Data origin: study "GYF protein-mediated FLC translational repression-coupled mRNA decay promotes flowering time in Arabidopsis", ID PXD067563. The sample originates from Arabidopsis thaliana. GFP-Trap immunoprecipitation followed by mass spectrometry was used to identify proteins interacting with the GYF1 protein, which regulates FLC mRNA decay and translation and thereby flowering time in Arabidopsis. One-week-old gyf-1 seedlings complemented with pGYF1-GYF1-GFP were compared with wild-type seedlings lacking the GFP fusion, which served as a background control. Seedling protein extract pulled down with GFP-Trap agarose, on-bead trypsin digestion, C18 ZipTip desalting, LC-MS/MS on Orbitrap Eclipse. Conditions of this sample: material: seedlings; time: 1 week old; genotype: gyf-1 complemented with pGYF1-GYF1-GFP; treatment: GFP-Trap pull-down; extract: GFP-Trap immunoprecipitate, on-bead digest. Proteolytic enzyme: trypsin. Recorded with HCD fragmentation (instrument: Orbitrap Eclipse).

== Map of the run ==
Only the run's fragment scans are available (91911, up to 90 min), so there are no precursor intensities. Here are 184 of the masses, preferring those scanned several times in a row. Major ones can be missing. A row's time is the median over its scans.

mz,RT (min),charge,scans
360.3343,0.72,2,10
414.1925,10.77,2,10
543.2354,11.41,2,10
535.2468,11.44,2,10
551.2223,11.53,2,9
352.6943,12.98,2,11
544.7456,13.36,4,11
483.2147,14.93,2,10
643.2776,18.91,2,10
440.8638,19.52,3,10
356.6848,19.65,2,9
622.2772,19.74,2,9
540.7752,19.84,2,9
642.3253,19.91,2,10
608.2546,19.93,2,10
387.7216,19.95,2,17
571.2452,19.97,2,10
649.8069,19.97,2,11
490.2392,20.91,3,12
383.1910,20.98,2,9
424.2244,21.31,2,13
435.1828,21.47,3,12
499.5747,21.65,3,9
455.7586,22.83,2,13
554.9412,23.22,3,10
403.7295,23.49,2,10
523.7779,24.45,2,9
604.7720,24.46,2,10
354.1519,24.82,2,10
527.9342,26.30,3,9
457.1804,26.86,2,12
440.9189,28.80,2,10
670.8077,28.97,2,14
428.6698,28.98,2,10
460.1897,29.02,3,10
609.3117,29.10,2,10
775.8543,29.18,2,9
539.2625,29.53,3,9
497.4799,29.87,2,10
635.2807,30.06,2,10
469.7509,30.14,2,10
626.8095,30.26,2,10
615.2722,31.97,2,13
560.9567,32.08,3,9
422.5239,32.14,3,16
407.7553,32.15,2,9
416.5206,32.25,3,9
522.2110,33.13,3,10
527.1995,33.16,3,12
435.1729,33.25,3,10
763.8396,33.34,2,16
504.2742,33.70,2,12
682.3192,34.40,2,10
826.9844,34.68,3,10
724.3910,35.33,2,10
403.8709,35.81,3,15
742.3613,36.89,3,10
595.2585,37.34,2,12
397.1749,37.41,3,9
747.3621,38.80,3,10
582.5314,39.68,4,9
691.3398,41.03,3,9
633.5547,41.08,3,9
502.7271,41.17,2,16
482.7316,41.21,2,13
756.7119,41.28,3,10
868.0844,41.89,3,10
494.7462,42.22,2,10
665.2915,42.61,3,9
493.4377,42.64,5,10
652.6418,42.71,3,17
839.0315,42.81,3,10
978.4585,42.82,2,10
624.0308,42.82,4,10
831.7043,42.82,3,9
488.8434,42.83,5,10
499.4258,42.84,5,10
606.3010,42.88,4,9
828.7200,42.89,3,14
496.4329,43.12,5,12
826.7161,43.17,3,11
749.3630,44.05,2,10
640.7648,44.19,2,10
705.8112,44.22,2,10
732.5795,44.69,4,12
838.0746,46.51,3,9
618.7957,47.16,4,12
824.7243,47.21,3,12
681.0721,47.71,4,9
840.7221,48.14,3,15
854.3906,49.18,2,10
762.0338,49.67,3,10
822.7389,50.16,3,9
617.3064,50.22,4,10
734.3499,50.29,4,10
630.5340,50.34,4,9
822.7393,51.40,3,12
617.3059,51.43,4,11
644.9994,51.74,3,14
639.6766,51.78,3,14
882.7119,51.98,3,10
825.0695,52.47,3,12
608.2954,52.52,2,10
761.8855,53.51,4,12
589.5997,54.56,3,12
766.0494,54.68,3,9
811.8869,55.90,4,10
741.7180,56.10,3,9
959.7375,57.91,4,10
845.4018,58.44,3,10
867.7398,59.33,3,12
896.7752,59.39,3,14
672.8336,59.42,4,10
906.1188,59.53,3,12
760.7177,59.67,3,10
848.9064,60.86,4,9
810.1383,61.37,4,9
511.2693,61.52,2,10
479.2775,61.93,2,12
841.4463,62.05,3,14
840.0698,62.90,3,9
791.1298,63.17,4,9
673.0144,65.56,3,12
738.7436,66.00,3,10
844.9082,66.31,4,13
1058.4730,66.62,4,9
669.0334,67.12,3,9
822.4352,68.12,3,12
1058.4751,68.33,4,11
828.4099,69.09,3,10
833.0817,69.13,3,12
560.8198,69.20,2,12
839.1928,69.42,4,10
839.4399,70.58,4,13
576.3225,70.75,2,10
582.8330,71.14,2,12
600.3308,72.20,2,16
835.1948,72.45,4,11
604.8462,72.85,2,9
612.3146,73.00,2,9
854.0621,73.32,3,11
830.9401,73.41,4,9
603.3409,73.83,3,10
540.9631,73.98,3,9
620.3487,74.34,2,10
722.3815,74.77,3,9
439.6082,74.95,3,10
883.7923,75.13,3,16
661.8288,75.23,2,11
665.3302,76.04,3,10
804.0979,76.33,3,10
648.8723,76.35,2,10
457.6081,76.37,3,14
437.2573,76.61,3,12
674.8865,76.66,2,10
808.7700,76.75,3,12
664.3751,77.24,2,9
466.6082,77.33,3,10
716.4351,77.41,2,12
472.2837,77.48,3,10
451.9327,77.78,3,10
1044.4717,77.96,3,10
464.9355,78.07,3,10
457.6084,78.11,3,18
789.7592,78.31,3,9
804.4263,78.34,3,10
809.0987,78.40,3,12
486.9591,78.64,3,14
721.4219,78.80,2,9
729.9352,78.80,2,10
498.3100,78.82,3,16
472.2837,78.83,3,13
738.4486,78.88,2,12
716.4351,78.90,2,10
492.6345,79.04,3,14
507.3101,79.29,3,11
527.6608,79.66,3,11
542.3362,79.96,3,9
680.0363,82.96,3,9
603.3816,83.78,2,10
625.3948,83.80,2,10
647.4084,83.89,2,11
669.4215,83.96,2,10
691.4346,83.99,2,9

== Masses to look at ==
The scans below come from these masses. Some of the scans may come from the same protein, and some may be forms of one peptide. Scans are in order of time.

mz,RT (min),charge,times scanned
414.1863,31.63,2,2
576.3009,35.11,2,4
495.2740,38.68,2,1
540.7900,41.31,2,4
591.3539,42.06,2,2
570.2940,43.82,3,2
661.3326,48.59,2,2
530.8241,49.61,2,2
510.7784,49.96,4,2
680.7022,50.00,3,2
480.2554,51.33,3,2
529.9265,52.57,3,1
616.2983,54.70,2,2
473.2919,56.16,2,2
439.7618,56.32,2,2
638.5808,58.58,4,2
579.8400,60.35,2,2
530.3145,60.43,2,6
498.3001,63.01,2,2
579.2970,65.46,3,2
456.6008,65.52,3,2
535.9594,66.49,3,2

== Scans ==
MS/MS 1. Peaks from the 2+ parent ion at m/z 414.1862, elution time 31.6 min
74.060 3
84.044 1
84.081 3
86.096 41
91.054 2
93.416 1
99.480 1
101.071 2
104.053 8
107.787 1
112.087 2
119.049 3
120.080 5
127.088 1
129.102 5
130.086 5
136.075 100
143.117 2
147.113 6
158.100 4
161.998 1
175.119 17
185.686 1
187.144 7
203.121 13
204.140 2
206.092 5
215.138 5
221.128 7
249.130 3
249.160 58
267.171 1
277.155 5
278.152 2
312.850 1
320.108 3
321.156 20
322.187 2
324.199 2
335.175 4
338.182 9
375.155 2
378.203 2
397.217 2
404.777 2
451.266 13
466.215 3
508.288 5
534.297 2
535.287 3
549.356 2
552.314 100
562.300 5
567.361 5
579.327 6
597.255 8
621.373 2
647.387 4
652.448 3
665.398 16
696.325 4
Assignments: y1 +K 147.113 | y2 +M 278.152 | y3 +G 335.175 | y4 +M 466.215 | y5 +M 597.255 | y6 +V 696.325 | y1-H2O 129.102 | y1-NH3 130.086 | a2 203.121 | immonium K-NH3 84.081 | immonium M 104.053
Best hit: MVMMGMK
ID confidence: fairly confident
Other candidates: none found
From: Valine--tRNA ligase, mitochondrial 1 (TWN2, P93736)

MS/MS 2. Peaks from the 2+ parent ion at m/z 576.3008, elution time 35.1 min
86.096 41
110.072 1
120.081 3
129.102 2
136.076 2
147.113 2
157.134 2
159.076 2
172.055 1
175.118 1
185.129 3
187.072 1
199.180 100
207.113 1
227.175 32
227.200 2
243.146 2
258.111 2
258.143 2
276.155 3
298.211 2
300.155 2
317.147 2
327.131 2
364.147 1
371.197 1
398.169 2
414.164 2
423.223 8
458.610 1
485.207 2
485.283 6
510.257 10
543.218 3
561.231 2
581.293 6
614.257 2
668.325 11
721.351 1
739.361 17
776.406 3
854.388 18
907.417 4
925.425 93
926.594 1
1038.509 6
Assignments: y1 +K 147.113 | y2 +E 276.155 | y3 +F 423.223 | y4 +S 510.257 | y5 +A 581.293 | y6 +S 668.325 | y7 +A 739.361 | y8 +D 854.388 | y9 +A 925.425 | y10 +I 1038.509 | b2 +LI 227.175 | b3 +A 298.211 | y1-H2O 129.102 | y2-H2O 258.143 | y7-H2O 721.351 | y9-H2O 907.417 | a2 199.180 | internal-IA-CO 157.134 | internal-AS 159.076 | internal-IA 185.129 | internal-AD 187.072 | internal-ADA 258.111 | internal-IAD 300.155 | internal-ASAS 317.147 | internal-SFE 364.147 | immonium L/I 86.096 | immonium F 120.081
Best hit: LIADASASFEK
ID confidence: confident
Other candidates: none found
From: Fumarate hydratase 1, mitochondrial (FUM1, P93033) (or a close relative)

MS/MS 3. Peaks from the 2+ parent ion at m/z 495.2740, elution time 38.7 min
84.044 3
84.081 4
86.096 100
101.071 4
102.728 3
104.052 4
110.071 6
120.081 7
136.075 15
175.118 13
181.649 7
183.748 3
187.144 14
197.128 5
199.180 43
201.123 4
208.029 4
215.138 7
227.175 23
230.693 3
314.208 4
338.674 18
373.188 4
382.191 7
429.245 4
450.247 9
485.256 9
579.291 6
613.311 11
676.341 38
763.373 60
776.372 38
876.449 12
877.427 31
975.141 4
Assignments: y1 +R 175.118 | y3 +QF 450.247 | y4 +E 579.291 | y5 +P 676.341 | y5++ 338.674 | y6 +S 763.373 | y6++ 382.191 | y7 +L 876.449 | b2 +IL 227.175 | b3 +S 314.208 | y6-H2O++ 373.188 | a2 199.180 | internal-LS 201.123 | immonium E-H2O 84.044 | immonium L/I 86.096 | immonium Q 101.071 | immonium F 120.081
Best hit: ILSPEQFR
ID confidence: confident
Other candidates: none found
From: Peptide methionine sulfoxide reductase B2, chloroplastic (MSRB2, Q9C5C8) (or a close relative)

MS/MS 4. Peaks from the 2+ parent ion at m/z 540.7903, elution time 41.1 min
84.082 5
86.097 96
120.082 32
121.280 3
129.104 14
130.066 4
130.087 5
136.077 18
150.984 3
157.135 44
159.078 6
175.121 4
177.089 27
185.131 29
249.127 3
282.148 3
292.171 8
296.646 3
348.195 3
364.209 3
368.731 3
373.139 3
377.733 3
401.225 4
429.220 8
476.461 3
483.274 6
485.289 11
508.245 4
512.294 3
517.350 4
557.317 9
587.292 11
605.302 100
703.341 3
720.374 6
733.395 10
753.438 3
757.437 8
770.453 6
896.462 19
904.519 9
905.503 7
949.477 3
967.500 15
Assignments: y2 +TG 177.089 | y5 +PSF 508.245 | y6 +P 605.302 | y7 +K 733.395 | y8 +Y 896.462 | y9 +A 967.500 | b2 +IA 185.131 | b3 +Y 348.195 | b7 757.437 | y2-H2O 159.078 | y6-H2O 587.292 | a2 157.135 | internal-FT 249.127 | internal-PPS 282.148 | internal-YK 292.171 | internal-PPSF 429.220 | immonium K-NH3 84.082 | immonium L/I 86.097 | immonium F 120.082 | immonium Y 136.077
Best hit: IAYKPPSFTG
ID confidence: confident
Other candidates: none found
From: Ribulose bisphosphate carboxylase small subunit 1A, chloroplastic (RBCS-1A, P10795)

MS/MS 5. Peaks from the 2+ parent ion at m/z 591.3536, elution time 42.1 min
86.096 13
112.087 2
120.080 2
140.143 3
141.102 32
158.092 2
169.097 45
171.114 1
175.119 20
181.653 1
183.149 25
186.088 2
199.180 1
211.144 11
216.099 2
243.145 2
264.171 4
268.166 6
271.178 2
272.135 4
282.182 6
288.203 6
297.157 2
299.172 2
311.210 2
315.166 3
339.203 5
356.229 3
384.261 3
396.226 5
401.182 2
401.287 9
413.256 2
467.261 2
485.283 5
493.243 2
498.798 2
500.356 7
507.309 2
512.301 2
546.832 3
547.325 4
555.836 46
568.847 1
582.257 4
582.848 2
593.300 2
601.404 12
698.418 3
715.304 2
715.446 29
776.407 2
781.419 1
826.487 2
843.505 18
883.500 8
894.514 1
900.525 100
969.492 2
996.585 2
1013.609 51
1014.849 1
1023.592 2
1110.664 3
Assignments: y1 +R 175.119 | y2 +L 288.203 | y3 +L 401.287 | y4 +V 500.356 | y5 +T 601.404 | y6 +N 715.446 | y7 +Q 843.505 | y8 +G 900.525 | y9 +L 1013.609 | y9++ 507.309 | y10 +P 1110.664 | y10++ 555.836 | b2 +AP 169.097 | b3 +L 282.182 | b4 +G 339.203 | b5 +Q 467.261 | b8 +NTV 781.419 | y1-NH3 158.092 | y2-NH3 271.178 | y3-NH3 384.261 | y6-NH3 698.418 | y7-H2O++ 413.256 | y8-NH3 883.500 | y9-NH3 996.585 | y9-NH3++ 498.798 | y10-H2O++ 546.832 | y10-NH3++ 547.325 | b3-H2O 264.171 | a2 141.102 | a4 311.210 | internal-LG 171.114 | internal-PL-CO 183.149 | internal-GQ 186.088 | internal-PL 211.144 | internal-NT 216.099 | internal-PLG 268.166 | internal-NTV-H2O 297.157 | internal-LGQ 299.172 | internal-NTV 315.166 | internal-PLGQ 396.226 | internal-GQNT 401.182 | immonium L/I 86.096 | immonium R-NH3 112.087
Best hit: APLGQNTVLLR
ID confidence: confident
Other candidates: none found
From: Large ribosomal subunit protein eL18y (RPL18B, P42791) (or a close relative)

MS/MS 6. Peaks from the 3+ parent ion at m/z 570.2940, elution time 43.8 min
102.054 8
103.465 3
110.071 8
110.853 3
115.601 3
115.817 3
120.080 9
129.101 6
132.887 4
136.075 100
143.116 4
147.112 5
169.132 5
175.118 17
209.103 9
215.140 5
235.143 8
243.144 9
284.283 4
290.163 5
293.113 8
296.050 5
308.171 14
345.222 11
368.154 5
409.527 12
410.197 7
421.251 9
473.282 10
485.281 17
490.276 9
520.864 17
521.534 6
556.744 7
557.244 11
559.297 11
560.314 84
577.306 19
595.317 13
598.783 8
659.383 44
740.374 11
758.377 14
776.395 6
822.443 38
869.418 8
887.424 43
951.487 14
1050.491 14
Assignments: y1 +R 175.118 | y3 +GL 345.222 | y4 +Q 473.282 | y5 +S 560.314 | y6 +V 659.383 | y7 +Y 822.443 | y8 +E 951.487 | b2 +HA 209.103 | b3 +V 308.171 | b4 +L 421.251 | b6 +SS 595.317 | b7 +Y 758.377 | b8 +E 887.424 | b9 +Y 1050.491 | b3-H2O 290.163 | b5-H2O 490.276 | b6-H2O 577.306 | b7-H2O 740.374 | b8-H2O 869.418 | internal-YE 293.113 | immonium E 102.054 | immonium H 110.071 | immonium Y 136.075
Best hit: HAVLSSYEYVSQGLR
ID confidence: confident
Other candidates: none found
From: Ribulose bisphosphate carboxylase/oxygenase activase, chloroplastic (RCA, P10896)

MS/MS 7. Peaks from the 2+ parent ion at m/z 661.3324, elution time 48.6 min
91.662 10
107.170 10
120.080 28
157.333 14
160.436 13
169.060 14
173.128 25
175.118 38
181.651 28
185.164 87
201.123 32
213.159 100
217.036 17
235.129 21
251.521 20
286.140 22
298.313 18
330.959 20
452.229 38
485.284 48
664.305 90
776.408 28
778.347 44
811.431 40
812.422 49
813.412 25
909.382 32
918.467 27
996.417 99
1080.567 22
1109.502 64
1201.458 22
Assignments: y1 +R 175.118 | y3 +NY 452.229 | y5 +PD 664.305 | y6 +N 778.347 | y7 +M 909.382 | y8 +S 996.417 | y9 +L 1109.502 | b2 +VL 213.159 | a2 185.164 | internal-LS-CO 173.128 | internal-LS 201.123
Best hit: VLLSMNPDNYR
ID confidence: confident
Other candidates: none found
From: N-terminal acetyltransferase A complex auxiliary subunit NAA15 (NAA15, Q8VZM1)

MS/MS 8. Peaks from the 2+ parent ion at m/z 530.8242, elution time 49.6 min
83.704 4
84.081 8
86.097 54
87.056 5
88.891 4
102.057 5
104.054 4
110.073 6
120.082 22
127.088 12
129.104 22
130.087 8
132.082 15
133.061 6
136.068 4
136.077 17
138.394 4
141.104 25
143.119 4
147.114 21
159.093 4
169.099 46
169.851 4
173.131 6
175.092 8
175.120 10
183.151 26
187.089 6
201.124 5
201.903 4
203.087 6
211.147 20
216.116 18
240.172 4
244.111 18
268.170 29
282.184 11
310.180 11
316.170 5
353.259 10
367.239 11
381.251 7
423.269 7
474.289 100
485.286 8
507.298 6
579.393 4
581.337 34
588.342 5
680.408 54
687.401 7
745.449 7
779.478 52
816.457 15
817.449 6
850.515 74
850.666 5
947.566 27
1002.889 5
Assignments: y1 +K 147.114 | y2 +Y 310.180 | y3 +L 423.269 | y5 +GT 581.337 | y6 +V 680.408 | y7 +V 779.478 | y8 +A 850.515 | y9 +P 947.566 | y9++ 474.289 | b2 +LP 211.147 | b3 +A 282.184 | b4 +V 381.251 | y1-H2O 129.104 | y1-NH3 130.087 | a2 183.151 | a4 353.259 | internal-PA-CO 141.104 | internal-PA 169.099 | internal-PAV 268.170 | internal-PAVV 367.239 | immonium K-NH3 84.081 | immonium L/I 86.097 | immonium Y 136.077
Best hit: LPAVVGTLYK
ID confidence: confident
Other candidates: none found
From: Phosphoglucan phosphatase DSP4, chloroplastic (DSP4, Q9FEB5)

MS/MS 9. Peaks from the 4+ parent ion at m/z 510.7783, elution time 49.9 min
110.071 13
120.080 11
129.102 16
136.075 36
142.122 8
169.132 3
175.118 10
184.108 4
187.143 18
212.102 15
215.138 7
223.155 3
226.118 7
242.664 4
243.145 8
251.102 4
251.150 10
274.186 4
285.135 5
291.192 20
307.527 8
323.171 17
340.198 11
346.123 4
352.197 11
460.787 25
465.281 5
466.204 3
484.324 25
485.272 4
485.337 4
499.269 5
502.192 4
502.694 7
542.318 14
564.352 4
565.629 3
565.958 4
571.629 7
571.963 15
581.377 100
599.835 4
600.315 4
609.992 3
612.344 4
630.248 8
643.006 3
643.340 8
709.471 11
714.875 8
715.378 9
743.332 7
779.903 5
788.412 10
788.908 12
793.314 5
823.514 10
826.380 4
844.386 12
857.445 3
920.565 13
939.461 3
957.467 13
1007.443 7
Assignments: y1 +R 175.118 | y2 +V 274.186 | y4 +PI 484.324 | y4++ 242.664 | y5 +P 581.377 | y5++ 291.192 | y6 +K 709.471 | y7 +N 823.514 | y8 +P 920.565 | y8++ 460.787 | y8+++ 307.527 | y9++ +Y 542.318 | y10++ +D 599.835 | y12++ +TE 714.875 | y13++ +F 788.412 | y14+++ +H 571.629 | y16+++ +TL 643.006 | b2 +LT 215.138 | b4 +LH 465.281 | b5 +F 612.344 | b8 +TED 957.467 | y5-NH3 564.352 | y13-NH3++ 779.903 | b8-H2O 939.461 | a2 187.143 | internal-PN-CO 184.108 | internal-PN 212.102 | internal-LH-CO 223.155 | internal-NK 243.145 | internal-LH 251.150 | internal-HF 285.135 | internal-PNK 340.198 | internal-TED 346.123 | internal-TLH 352.197 | internal-TLHF 499.269 | immonium H 110.071 | immonium F 120.080 | immonium Y 136.075 | y16+++ M+1 643.340 | y12++ M+1 715.378 | y13++ M+1 788.908
Best hit: LTLHFTEDYPNKPPIVR
ID confidence: confident
Other candidates: none found
From: Ubiquitin-conjugating enzyme E2 3 (UBC3, P42746)

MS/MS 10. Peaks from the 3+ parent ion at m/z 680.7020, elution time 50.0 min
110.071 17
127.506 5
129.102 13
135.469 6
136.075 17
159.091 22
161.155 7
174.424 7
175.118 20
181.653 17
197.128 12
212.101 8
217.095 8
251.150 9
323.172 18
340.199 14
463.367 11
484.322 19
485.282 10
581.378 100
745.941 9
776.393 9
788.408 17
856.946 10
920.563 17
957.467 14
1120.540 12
Same neutral mass as scan 9, in a different charge state and at about the same time. The peaks in common include that scan's b8, y1, y4, y5, y8 and y13++.
Assignments: y1 +R 175.118 | y4 +PIV 484.322 | y5 +P 581.378 | y8 +PNK 920.563 | y13++ 788.408 | y14++ +H 856.946 | b8 957.467 | b9 +Y 1120.540 | b2-H2O 197.128 | internal-PN 212.101 | internal-LH 251.150 | internal-PNK 340.199 | immonium H 110.071 | immonium Y 136.075
Best hit: LTLHFTEDYPNKPPIVR
ID confidence: fairly confident
Other candidates: none found
From: Ubiquitin-conjugating enzyme E2 3 (UBC3, P42746)

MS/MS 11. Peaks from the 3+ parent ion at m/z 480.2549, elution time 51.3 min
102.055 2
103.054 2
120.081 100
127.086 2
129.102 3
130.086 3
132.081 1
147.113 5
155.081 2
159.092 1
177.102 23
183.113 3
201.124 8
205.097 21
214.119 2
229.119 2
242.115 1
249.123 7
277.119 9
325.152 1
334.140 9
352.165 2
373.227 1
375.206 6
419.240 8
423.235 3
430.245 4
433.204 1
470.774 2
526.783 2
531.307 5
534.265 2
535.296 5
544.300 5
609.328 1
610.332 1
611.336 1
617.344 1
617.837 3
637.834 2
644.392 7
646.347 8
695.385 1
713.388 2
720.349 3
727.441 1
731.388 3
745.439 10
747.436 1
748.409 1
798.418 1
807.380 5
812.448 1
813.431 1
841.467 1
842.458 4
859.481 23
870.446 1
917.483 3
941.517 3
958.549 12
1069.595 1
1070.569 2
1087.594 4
Assignments: y1 +K 147.113 | y3 +PM 375.206 | y4 +R 531.307 | y5 +L 644.392 | y6 +T 745.439 | y6++ 373.227 | y7 +N 859.481 | y7++ 430.245 | y8 +V 958.549 | y9 +E 1087.594 | y9++ 544.300 | y10++ +F 617.837 | y11++ +G 646.347 | b2 +FG 205.097 | b3 +F 352.165 | y1-H2O 129.102 | y1-NH3 130.086 | y7-H2O 841.467 | y7-NH3 842.458 | y8-NH3 941.517 | y8-H2O++ 470.774 | y9-NH3 1070.569 | y9-H2O++ 535.296 | a2 177.102 | internal-EV-CO 201.124 | internal-VN 214.119 | internal-EV 229.119 | internal-FE-CO 249.123 | internal-FE 277.119 | internal-GFE 334.140 | immonium E 102.055 | immonium F 120.081
Best hit: FGFEVNTLRPMK
ID confidence: confident
Other candidates: none found
From: Glutamate--cysteine ligase, chloroplastic (GSH1, P46309)

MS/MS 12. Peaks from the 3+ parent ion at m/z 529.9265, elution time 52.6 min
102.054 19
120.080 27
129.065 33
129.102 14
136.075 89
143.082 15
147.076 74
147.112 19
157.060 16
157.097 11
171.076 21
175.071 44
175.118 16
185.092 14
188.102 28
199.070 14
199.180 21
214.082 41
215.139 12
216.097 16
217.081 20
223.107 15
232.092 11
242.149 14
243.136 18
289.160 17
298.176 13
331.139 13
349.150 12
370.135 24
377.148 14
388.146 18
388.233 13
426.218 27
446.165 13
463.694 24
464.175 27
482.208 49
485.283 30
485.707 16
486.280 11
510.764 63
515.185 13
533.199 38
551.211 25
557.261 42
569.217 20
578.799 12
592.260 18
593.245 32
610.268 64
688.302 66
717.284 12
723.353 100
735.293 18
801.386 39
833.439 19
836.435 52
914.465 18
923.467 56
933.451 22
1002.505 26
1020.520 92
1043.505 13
Assignments: y1 +R 175.118 | y2 +N 289.160 | y3 +H 426.218 | y4 +M 557.261 | y5 +M 688.302 | y6 +L 801.386 | y7 +L 914.465 | y8 +E 1043.505 | y9++ +L 578.799 | b2 +NT 216.097 | b2-NH3 199.070 | a2 188.102 | immonium E 102.054
Best hit: NTSELELLMMHNR
ID confidence: confident
Other candidates: none found
From: Large ribosomal subunit protein eL32y (RPL32B, Q9FHG2) (or a close relative)

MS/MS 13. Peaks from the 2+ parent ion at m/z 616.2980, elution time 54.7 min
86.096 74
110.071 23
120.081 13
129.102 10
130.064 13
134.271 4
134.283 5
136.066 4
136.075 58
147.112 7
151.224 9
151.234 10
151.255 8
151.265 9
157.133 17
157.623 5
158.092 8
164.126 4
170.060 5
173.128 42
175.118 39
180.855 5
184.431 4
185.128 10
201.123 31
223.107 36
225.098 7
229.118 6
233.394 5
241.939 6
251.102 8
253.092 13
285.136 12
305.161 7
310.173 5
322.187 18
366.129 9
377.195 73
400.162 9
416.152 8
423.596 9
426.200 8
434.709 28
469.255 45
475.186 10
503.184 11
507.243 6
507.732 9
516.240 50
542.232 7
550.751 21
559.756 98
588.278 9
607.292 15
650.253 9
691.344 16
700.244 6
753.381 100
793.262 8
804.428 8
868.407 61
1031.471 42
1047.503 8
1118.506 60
Assignments: y1 +R 175.118 | y2 +F 322.187 | y3 +F 469.255 | y5 +HF 753.381 | y5++ 377.195 | y6 +D 868.407 | y6++ 434.709 | y7 +Y 1031.471 | y7++ 516.240 | y8 +S 1118.506 | y8++ 559.756 | b2 +IS 201.123 | y1-NH3 158.092 | y2-NH3 305.161 | y6-NH3++ 426.200 | y8-H2O++ 550.751 | a2 173.128 | precursor-H2O++ 607.292 | internal-SY-CO 223.107 | internal-DH-CO 225.098 | internal-SY 251.102 | internal-DH 253.092 | internal-HF 285.136 | internal-SYD 366.129 | internal-DHF 400.162 | immonium L/I 86.096 | immonium H 110.071 | immonium F 120.081 | immonium Y 136.075
Best hit: ISYDHFFFR
ID confidence: confident
Other candidates: none found
From: 2-oxoadipate dioxygenase/decarboxylase (At1g27020, O04551)

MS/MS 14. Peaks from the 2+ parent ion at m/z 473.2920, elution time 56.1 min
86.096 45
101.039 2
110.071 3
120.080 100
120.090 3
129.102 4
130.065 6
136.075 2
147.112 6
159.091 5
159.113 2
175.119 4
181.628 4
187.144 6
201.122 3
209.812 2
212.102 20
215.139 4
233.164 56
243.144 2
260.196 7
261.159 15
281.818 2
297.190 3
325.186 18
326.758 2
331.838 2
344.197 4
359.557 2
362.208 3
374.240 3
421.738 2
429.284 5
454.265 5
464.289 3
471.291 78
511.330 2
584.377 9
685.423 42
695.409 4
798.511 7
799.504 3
Assignments: y1 +K 147.112 | y2 +I 260.196 | y3 +N 374.240 | y4 +P 471.291 | y5 +L 584.377 | y6 +T 685.423 | y7 +L 798.511 | b2 +FL 261.159 | b3 +T 362.208 | y1-H2O 129.102 | y4-NH3 454.265 | b3-H2O 344.197 | a2 233.164 | precursor-H2O++ 464.289 | internal-LT-CO 187.144 | internal-PN 212.102 | internal-LT 215.139 | internal-LPN 325.186 | immonium L/I 86.096 | immonium F 120.080
Best hit: FLTLPNIK
ID confidence: confident
Other candidates: none found
From: Ribulose bisphosphate carboxylase/oxygenase activase, chloroplastic (RCA, P10896)

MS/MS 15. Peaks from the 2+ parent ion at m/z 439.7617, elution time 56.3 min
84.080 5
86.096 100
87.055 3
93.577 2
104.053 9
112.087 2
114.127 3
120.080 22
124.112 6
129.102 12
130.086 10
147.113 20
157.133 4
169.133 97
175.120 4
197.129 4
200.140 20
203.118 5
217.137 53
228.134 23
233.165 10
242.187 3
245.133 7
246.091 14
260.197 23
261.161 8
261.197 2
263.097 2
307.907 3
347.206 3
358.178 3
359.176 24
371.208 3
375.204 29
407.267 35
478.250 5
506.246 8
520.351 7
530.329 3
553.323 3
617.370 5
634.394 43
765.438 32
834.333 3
Assignments: y1 +K 147.113 | y2 +I 260.197 | y3 +F 407.267 | y4 +L 520.351 | y6 +NM 765.438 | b2 +IN 228.134 | b3 +M 359.176 | y1-H2O 129.102 | y1-NH3 130.086 | y2-H2O 242.187 | a2 200.140 | internal-ML-CO 217.137 | internal-LF-CO 233.165 | internal-ML 245.133 | internal-NM 246.091 | internal-LF 261.161 | internal-NMLF 506.246 | immonium K-NH3 84.080 | immonium L/I 86.096 | immonium N 87.055 | immonium M 104.053 | immonium F 120.080
Best hit: INMLFIK
ID confidence: confident
Other candidates: none found
From: DUF577 domain-containing protein (AXX17_At5g34570, A0A178UR56)

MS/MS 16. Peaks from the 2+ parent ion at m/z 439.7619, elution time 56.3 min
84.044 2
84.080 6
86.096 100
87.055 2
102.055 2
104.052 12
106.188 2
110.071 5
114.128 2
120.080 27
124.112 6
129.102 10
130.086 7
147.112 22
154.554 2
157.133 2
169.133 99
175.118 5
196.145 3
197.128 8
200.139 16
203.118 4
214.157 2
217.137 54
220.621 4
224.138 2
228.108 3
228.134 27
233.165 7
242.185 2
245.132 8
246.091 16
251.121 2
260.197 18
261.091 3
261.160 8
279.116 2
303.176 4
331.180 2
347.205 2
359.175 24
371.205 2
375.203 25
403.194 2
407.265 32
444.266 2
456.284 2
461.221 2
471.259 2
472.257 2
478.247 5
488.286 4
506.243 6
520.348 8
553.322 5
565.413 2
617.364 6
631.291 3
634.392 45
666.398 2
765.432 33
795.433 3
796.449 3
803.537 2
Same precursor as scan 15 and at about the same time. Shared peaks include that scan's b2, b3, y1, y2, y3, y4 and y6.
Assignments: y1 +K 147.112 | y2 +I 260.197 | y3 +F 407.265 | y4 +L 520.348 | y6 +NM 765.432 | b2 +IN 228.134 | b3 +M 359.175 | b4 +L 472.257 | y1-H2O 129.102 | y1-NH3 130.086 | y2-H2O 242.185 | a2 200.139 | a3 331.180 | a4 444.266 | internal-ML-CO 217.137 | internal-LF-CO 233.165 | internal-ML 245.132 | internal-NM 246.091 | internal-LF 261.160 | internal-NMLF 506.243 | immonium K-NH3 84.080 | immonium L/I 86.096 | immonium N 87.055 | immonium M 104.052 | immonium F 120.080
Best hit: INMLFIK
ID confidence: confident
Other candidates: none found
From: DUF577 domain-containing protein (AXX17_At5g34570, A0A178UR56)

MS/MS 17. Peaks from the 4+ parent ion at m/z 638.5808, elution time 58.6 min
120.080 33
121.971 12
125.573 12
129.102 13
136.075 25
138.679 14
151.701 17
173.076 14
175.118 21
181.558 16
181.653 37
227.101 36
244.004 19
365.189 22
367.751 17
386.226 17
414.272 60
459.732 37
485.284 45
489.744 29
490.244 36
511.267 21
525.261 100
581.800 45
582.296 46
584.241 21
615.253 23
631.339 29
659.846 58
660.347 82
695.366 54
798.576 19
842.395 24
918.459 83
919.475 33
Assignments: y4 414.272 | y8 918.459 | y8++ 459.732 | b9++ 489.744 | b10++ +A 525.261 | b11++ +L 581.800 | b12++ +V 631.339 | b13++ +G 659.846 | b14++ +A 695.366 | y1-H2O 129.102 | internal-PE 227.101 | immonium Y 136.075 | b9++ M+1 490.244 | b13++ M+1 660.347
Best hit: LVAYHEAGHALVGALMPEYDPVAK
ID confidence: fairly confident
Other candidates: none found
From: ATP-dependent zinc metalloprotease FTSH 5, chloroplastic (FTSH5, Q9FH02) (or a close relative)

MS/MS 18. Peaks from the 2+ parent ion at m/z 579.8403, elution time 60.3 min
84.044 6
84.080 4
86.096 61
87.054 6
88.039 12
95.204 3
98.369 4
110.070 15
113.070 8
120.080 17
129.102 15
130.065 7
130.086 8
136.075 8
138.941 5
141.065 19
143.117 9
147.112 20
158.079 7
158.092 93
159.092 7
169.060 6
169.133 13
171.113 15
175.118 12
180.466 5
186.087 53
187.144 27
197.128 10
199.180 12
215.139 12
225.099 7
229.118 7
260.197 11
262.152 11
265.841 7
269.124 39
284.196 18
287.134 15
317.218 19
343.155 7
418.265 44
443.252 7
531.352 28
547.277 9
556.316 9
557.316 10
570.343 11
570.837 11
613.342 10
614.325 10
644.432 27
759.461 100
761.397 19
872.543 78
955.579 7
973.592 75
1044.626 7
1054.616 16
Assignments: y1 +K 147.112 | y2 +L 260.197 | y3 +G 317.218 | y4 +T 418.265 | y5 +L 531.352 | y6 +I 644.432 | y7 +D 759.461 | y8 +I 872.543 | y9 +T 973.592 | y10 +A 1044.626 | b2 +NA 186.087 | b3 +T 287.134 | y1-H2O 129.102 | y1-NH3 130.086 | y9-H2O 955.579 | b2-NH3 169.060 | b3-H2O 269.124 | a1 87.054 | a2 158.092 | precursor-H2O++ 570.837 | internal-GL-CO 143.117 | internal-GL 171.113 | internal-TI-CO 187.144 | internal-TI-H2O 197.128 | internal-TI 215.139 | internal-ID 229.118 | internal-TIDI 443.252 | immonium K-NH3 84.080 | immonium L/I 86.096 | immonium D 88.039
Best hit: NATIDILTGLK
ID confidence: confident
Other candidates: none found
From: Phosphoglucan phosphatase DSP4, chloroplastic (DSP4, Q9FEB5)

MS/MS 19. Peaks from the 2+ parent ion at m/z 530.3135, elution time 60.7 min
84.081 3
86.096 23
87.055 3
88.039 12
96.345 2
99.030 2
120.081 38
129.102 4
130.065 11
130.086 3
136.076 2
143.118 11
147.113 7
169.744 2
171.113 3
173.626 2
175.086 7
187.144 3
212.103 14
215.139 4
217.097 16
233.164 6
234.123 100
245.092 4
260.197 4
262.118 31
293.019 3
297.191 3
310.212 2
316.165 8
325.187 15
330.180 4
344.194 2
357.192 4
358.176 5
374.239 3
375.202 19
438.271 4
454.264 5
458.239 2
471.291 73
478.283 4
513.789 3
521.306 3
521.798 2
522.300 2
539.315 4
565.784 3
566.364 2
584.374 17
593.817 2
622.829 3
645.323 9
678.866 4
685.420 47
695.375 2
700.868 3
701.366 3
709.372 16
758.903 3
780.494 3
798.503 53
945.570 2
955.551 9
Relative to scan 14, the neutral mass is about 114.04 Da heavier. The peaks in common include that scan's y1, y2, y3, y4, y5, y6 and y7. Moved by the same mass: scan 14's b2 to 375.202 (b3 here).
Assignments: y1 +K 147.113 | y2 +I 260.197 | y3 +N 374.239 | y4 +P 471.291 | y5 +L 584.374 | y6 +T 685.420 | y7 +L 798.503 | y8 +F 945.570 | b2 +NF 262.118 | b3 +L 375.202 | y1-H2O 129.102 | y1-NH3 130.086 | y4-NH3 454.264 | y7-H2O 780.494 | b2-NH3 245.092 | b3-H2O 357.192 | b3-NH3 358.176 | b4-H2O 458.239 | a1 87.055 | a2 234.123 | precursor-H2O++ 521.306 | precursor-NH3++ 521.798 | internal-LT-CO 187.144 | internal-PN 212.103 | internal-LT 215.139 | internal-LPN 325.187 | internal-LPNI 438.271 | immonium K-NH3 84.081 | immonium L/I 86.096 | immonium F 120.081 | precursor-NH3++ M+1 522.300
Best hit: NFLTLPNIK
ID confidence: confident
Other candidates: none found
From: Ribulose bisphosphate carboxylase/oxygenase activase, chloroplastic (RCA, P10896)

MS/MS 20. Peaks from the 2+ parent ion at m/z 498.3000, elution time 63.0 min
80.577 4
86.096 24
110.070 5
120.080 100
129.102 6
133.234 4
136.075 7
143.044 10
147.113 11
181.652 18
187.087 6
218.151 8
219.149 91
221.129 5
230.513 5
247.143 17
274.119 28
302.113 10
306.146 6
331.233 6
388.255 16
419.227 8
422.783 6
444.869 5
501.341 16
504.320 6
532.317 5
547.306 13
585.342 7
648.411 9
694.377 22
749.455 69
Assignments: y1 +K 147.113 | y2 +A 218.151 | y3 +L 331.233 | y4 +G 388.255 | y5 +L 501.341 | y6 +F 648.411 | y7 +T 749.455 | b2 +FV 247.143 | y1-H2O 129.102 | a2 219.149 | internal-TFLG 419.227 | immonium L/I 86.096 | immonium F 120.080
Best hit: FVTFLGLAK
ID confidence: confident
Other candidates: none found
From: Diphthine--ammonia ligase (At3g04480, F4J3Q1)

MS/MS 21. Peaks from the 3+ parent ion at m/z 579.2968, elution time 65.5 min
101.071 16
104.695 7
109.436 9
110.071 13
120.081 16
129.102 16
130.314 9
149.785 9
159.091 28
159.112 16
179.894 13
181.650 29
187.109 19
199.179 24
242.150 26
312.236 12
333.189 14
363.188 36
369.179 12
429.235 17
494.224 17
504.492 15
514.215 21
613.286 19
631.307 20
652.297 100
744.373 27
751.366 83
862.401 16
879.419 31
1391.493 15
Assignments: y3 +SEK 363.188 | y4 +M 494.224 | y6 +SA 652.297 | y7 +V 751.366 | y8 +Q 879.419 | b2 +VS 187.109 | b7 744.373 | y1-H2O 129.102 | y8-NH3 862.401 | b6-H2O 613.286 | a2 159.112 | internal-LQ 242.150 | internal-DSLL 429.235 | immonium Q 101.071
Best hit: VSEDSLLLQVSAMSEK
ID confidence: fairly confident
Other candidates: none found
From: 2-oxoadipate dioxygenase/decarboxylase (At1g27020, O04551)

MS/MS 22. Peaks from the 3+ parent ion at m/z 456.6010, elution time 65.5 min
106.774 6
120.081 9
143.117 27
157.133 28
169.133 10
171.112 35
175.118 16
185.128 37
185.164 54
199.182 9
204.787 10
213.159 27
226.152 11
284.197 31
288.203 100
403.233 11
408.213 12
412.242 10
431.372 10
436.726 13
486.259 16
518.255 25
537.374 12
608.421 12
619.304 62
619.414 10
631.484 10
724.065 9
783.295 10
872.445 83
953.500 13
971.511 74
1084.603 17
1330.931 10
Assignments: y1 +R 175.118 | y2 +L 288.203 | y3 +D 403.233 | y4 +D 518.255 | y5 +T 619.304 | y7++ +T(-h2o)I 408.213 | y8 +G 872.445 | y8++ 436.726 | y9 +V 971.511 | y9++ 486.259 | y10 +L 1084.603 | b2 +IA 185.128 | b3 +V 284.197 | y9-H2O 953.500 | a2 157.133 | internal-AV-CO 143.117 | internal-AV 171.112 | internal-VL-CO 185.164 | internal-VL 213.159
Best hit: IAVLVGT(-h2o)ITDDLR
ID confidence: fairly confident
Other candidates: none found
From: Large ribosomal subunit protein eL18y (RPL18B, P42791) (or a close relative)

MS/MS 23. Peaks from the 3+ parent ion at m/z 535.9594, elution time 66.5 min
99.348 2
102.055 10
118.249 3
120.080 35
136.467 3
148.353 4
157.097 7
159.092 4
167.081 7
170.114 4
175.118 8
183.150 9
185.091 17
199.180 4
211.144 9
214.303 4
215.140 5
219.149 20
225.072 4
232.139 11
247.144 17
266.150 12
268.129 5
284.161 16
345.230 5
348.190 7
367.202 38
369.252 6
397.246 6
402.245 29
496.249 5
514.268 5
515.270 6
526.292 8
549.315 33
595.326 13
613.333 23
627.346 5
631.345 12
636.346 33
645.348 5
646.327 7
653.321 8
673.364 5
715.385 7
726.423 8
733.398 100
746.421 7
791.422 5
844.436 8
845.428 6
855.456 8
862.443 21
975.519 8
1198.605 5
Assignments: y1 +R 175.118 | y2 +G 232.139 | y4 +GI 402.245 | y5 +F 549.315 | y6 +S 636.346 | y7 +P 733.398 | y7++ 367.202 | y8 +E 862.443 | y9 +I 975.519 | b2 +VF 247.144 | b3 +T 348.190 | b6 +PSV 631.345 | y7-H2O 715.385 | y8-H2O 844.436 | b5-H2O 514.268 | b6-H2O 613.333 | b7-H2O 726.423 | b8-H2O 855.456 | a2 219.149 | internal-PS-CO 157.097 | internal-PS-H2O 167.081 | internal-PS 185.091 | internal-PSV-H2O 266.150 | internal-PSV 284.161 | internal-PSVI 397.246 | immonium E 102.055 | immonium F 120.080
Best hit: VFTPSVIEPSFGIGR
ID confidence: confident
Other candidates: none found
From: Glycine--tRNA ligase, mitochondrial 1 (At1g29880, O23627)

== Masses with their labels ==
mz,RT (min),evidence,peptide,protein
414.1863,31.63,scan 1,MVMMGMK,TWN2
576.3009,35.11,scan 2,LIADASASFEK,FUM1 (or a close relative)
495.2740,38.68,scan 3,ILSPEQFR,MSRB2 (or a close relative)
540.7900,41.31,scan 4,IAYKPPSFTG,RBCS-1A
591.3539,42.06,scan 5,APLGQNTVLLR,RPL18B (or a close relative)
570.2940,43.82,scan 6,HAVLSSYEYVSQGLR,RCA
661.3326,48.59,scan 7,VLLSMNPDNYR,NAA15
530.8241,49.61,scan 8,LPAVVGTLYK,DSP4
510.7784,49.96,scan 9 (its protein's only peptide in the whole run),LTLHFTEDYPNKPPIVR,UBC3 (rests on one peptide)
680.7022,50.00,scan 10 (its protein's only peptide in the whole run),LTLHFTEDYPNKPPIVR,UBC3 (rests on one peptide)
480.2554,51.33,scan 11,FGFEVNTLRPMK,GSH1
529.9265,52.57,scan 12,NTSELELLMMHNR,RPL32B (or a close relative)
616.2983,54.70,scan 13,ISYDHFFFR,2-oxoadipate dioxygenase/decarboxylase (O04551)
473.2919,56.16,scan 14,FLTLPNIK,RCA
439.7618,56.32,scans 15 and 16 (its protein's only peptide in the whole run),INMLFIK,DUF577 domain-containing protein (A0A178UR56) (rests on one peptide)
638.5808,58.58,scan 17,LVAYHEAGHALVGALMPEYDPVAK,FTSH5 (or a close relative)
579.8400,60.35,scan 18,NATIDILTGLK,DSP4
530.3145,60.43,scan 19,NFLTLPNIK,RCA
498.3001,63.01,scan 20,FVTFLGLAK,Diphthine--ammonia ligase (F4J3Q1)
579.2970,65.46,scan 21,VSEDSLLLQVSAMSEK,2-oxoadipate dioxygenase/decarboxylase (O04551)
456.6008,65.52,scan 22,IAVLVGT(-h2o)ITDDLR,RPL18B (or a close relative)
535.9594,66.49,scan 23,VFTPSVIEPSFGIGR,At1g29880

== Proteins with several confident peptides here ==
- Scans 5 and 22: 2 peptides of Large ribosomal subunit protein eL18y (RPL18B, P42791). These scans cover residues 78-90 and 129-139 of its 187 residues. Each could also come from a close relative.
- Scans 6, 14 and 19: 3 peptides of Ribulose bisphosphate carboxylase/oxygenase activase, chloroplastic (RCA, P10896). These scans cover residues 106-120 and 148-156 of its 474 residues.
- Scans 8 and 18: 2 peptides of Phosphoglucan phosphatase DSP4, chloroplastic (DSP4, Q9FEB5). These scans cover residues 176-185 and 243-253 of its 379 residues.
- Scans 13 and 21: 2 peptides of 2-oxoadipate dioxygenase/decarboxylase (At1g27020, O04551). These scans cover residues 53-61 and 231-246 of its 308 residues.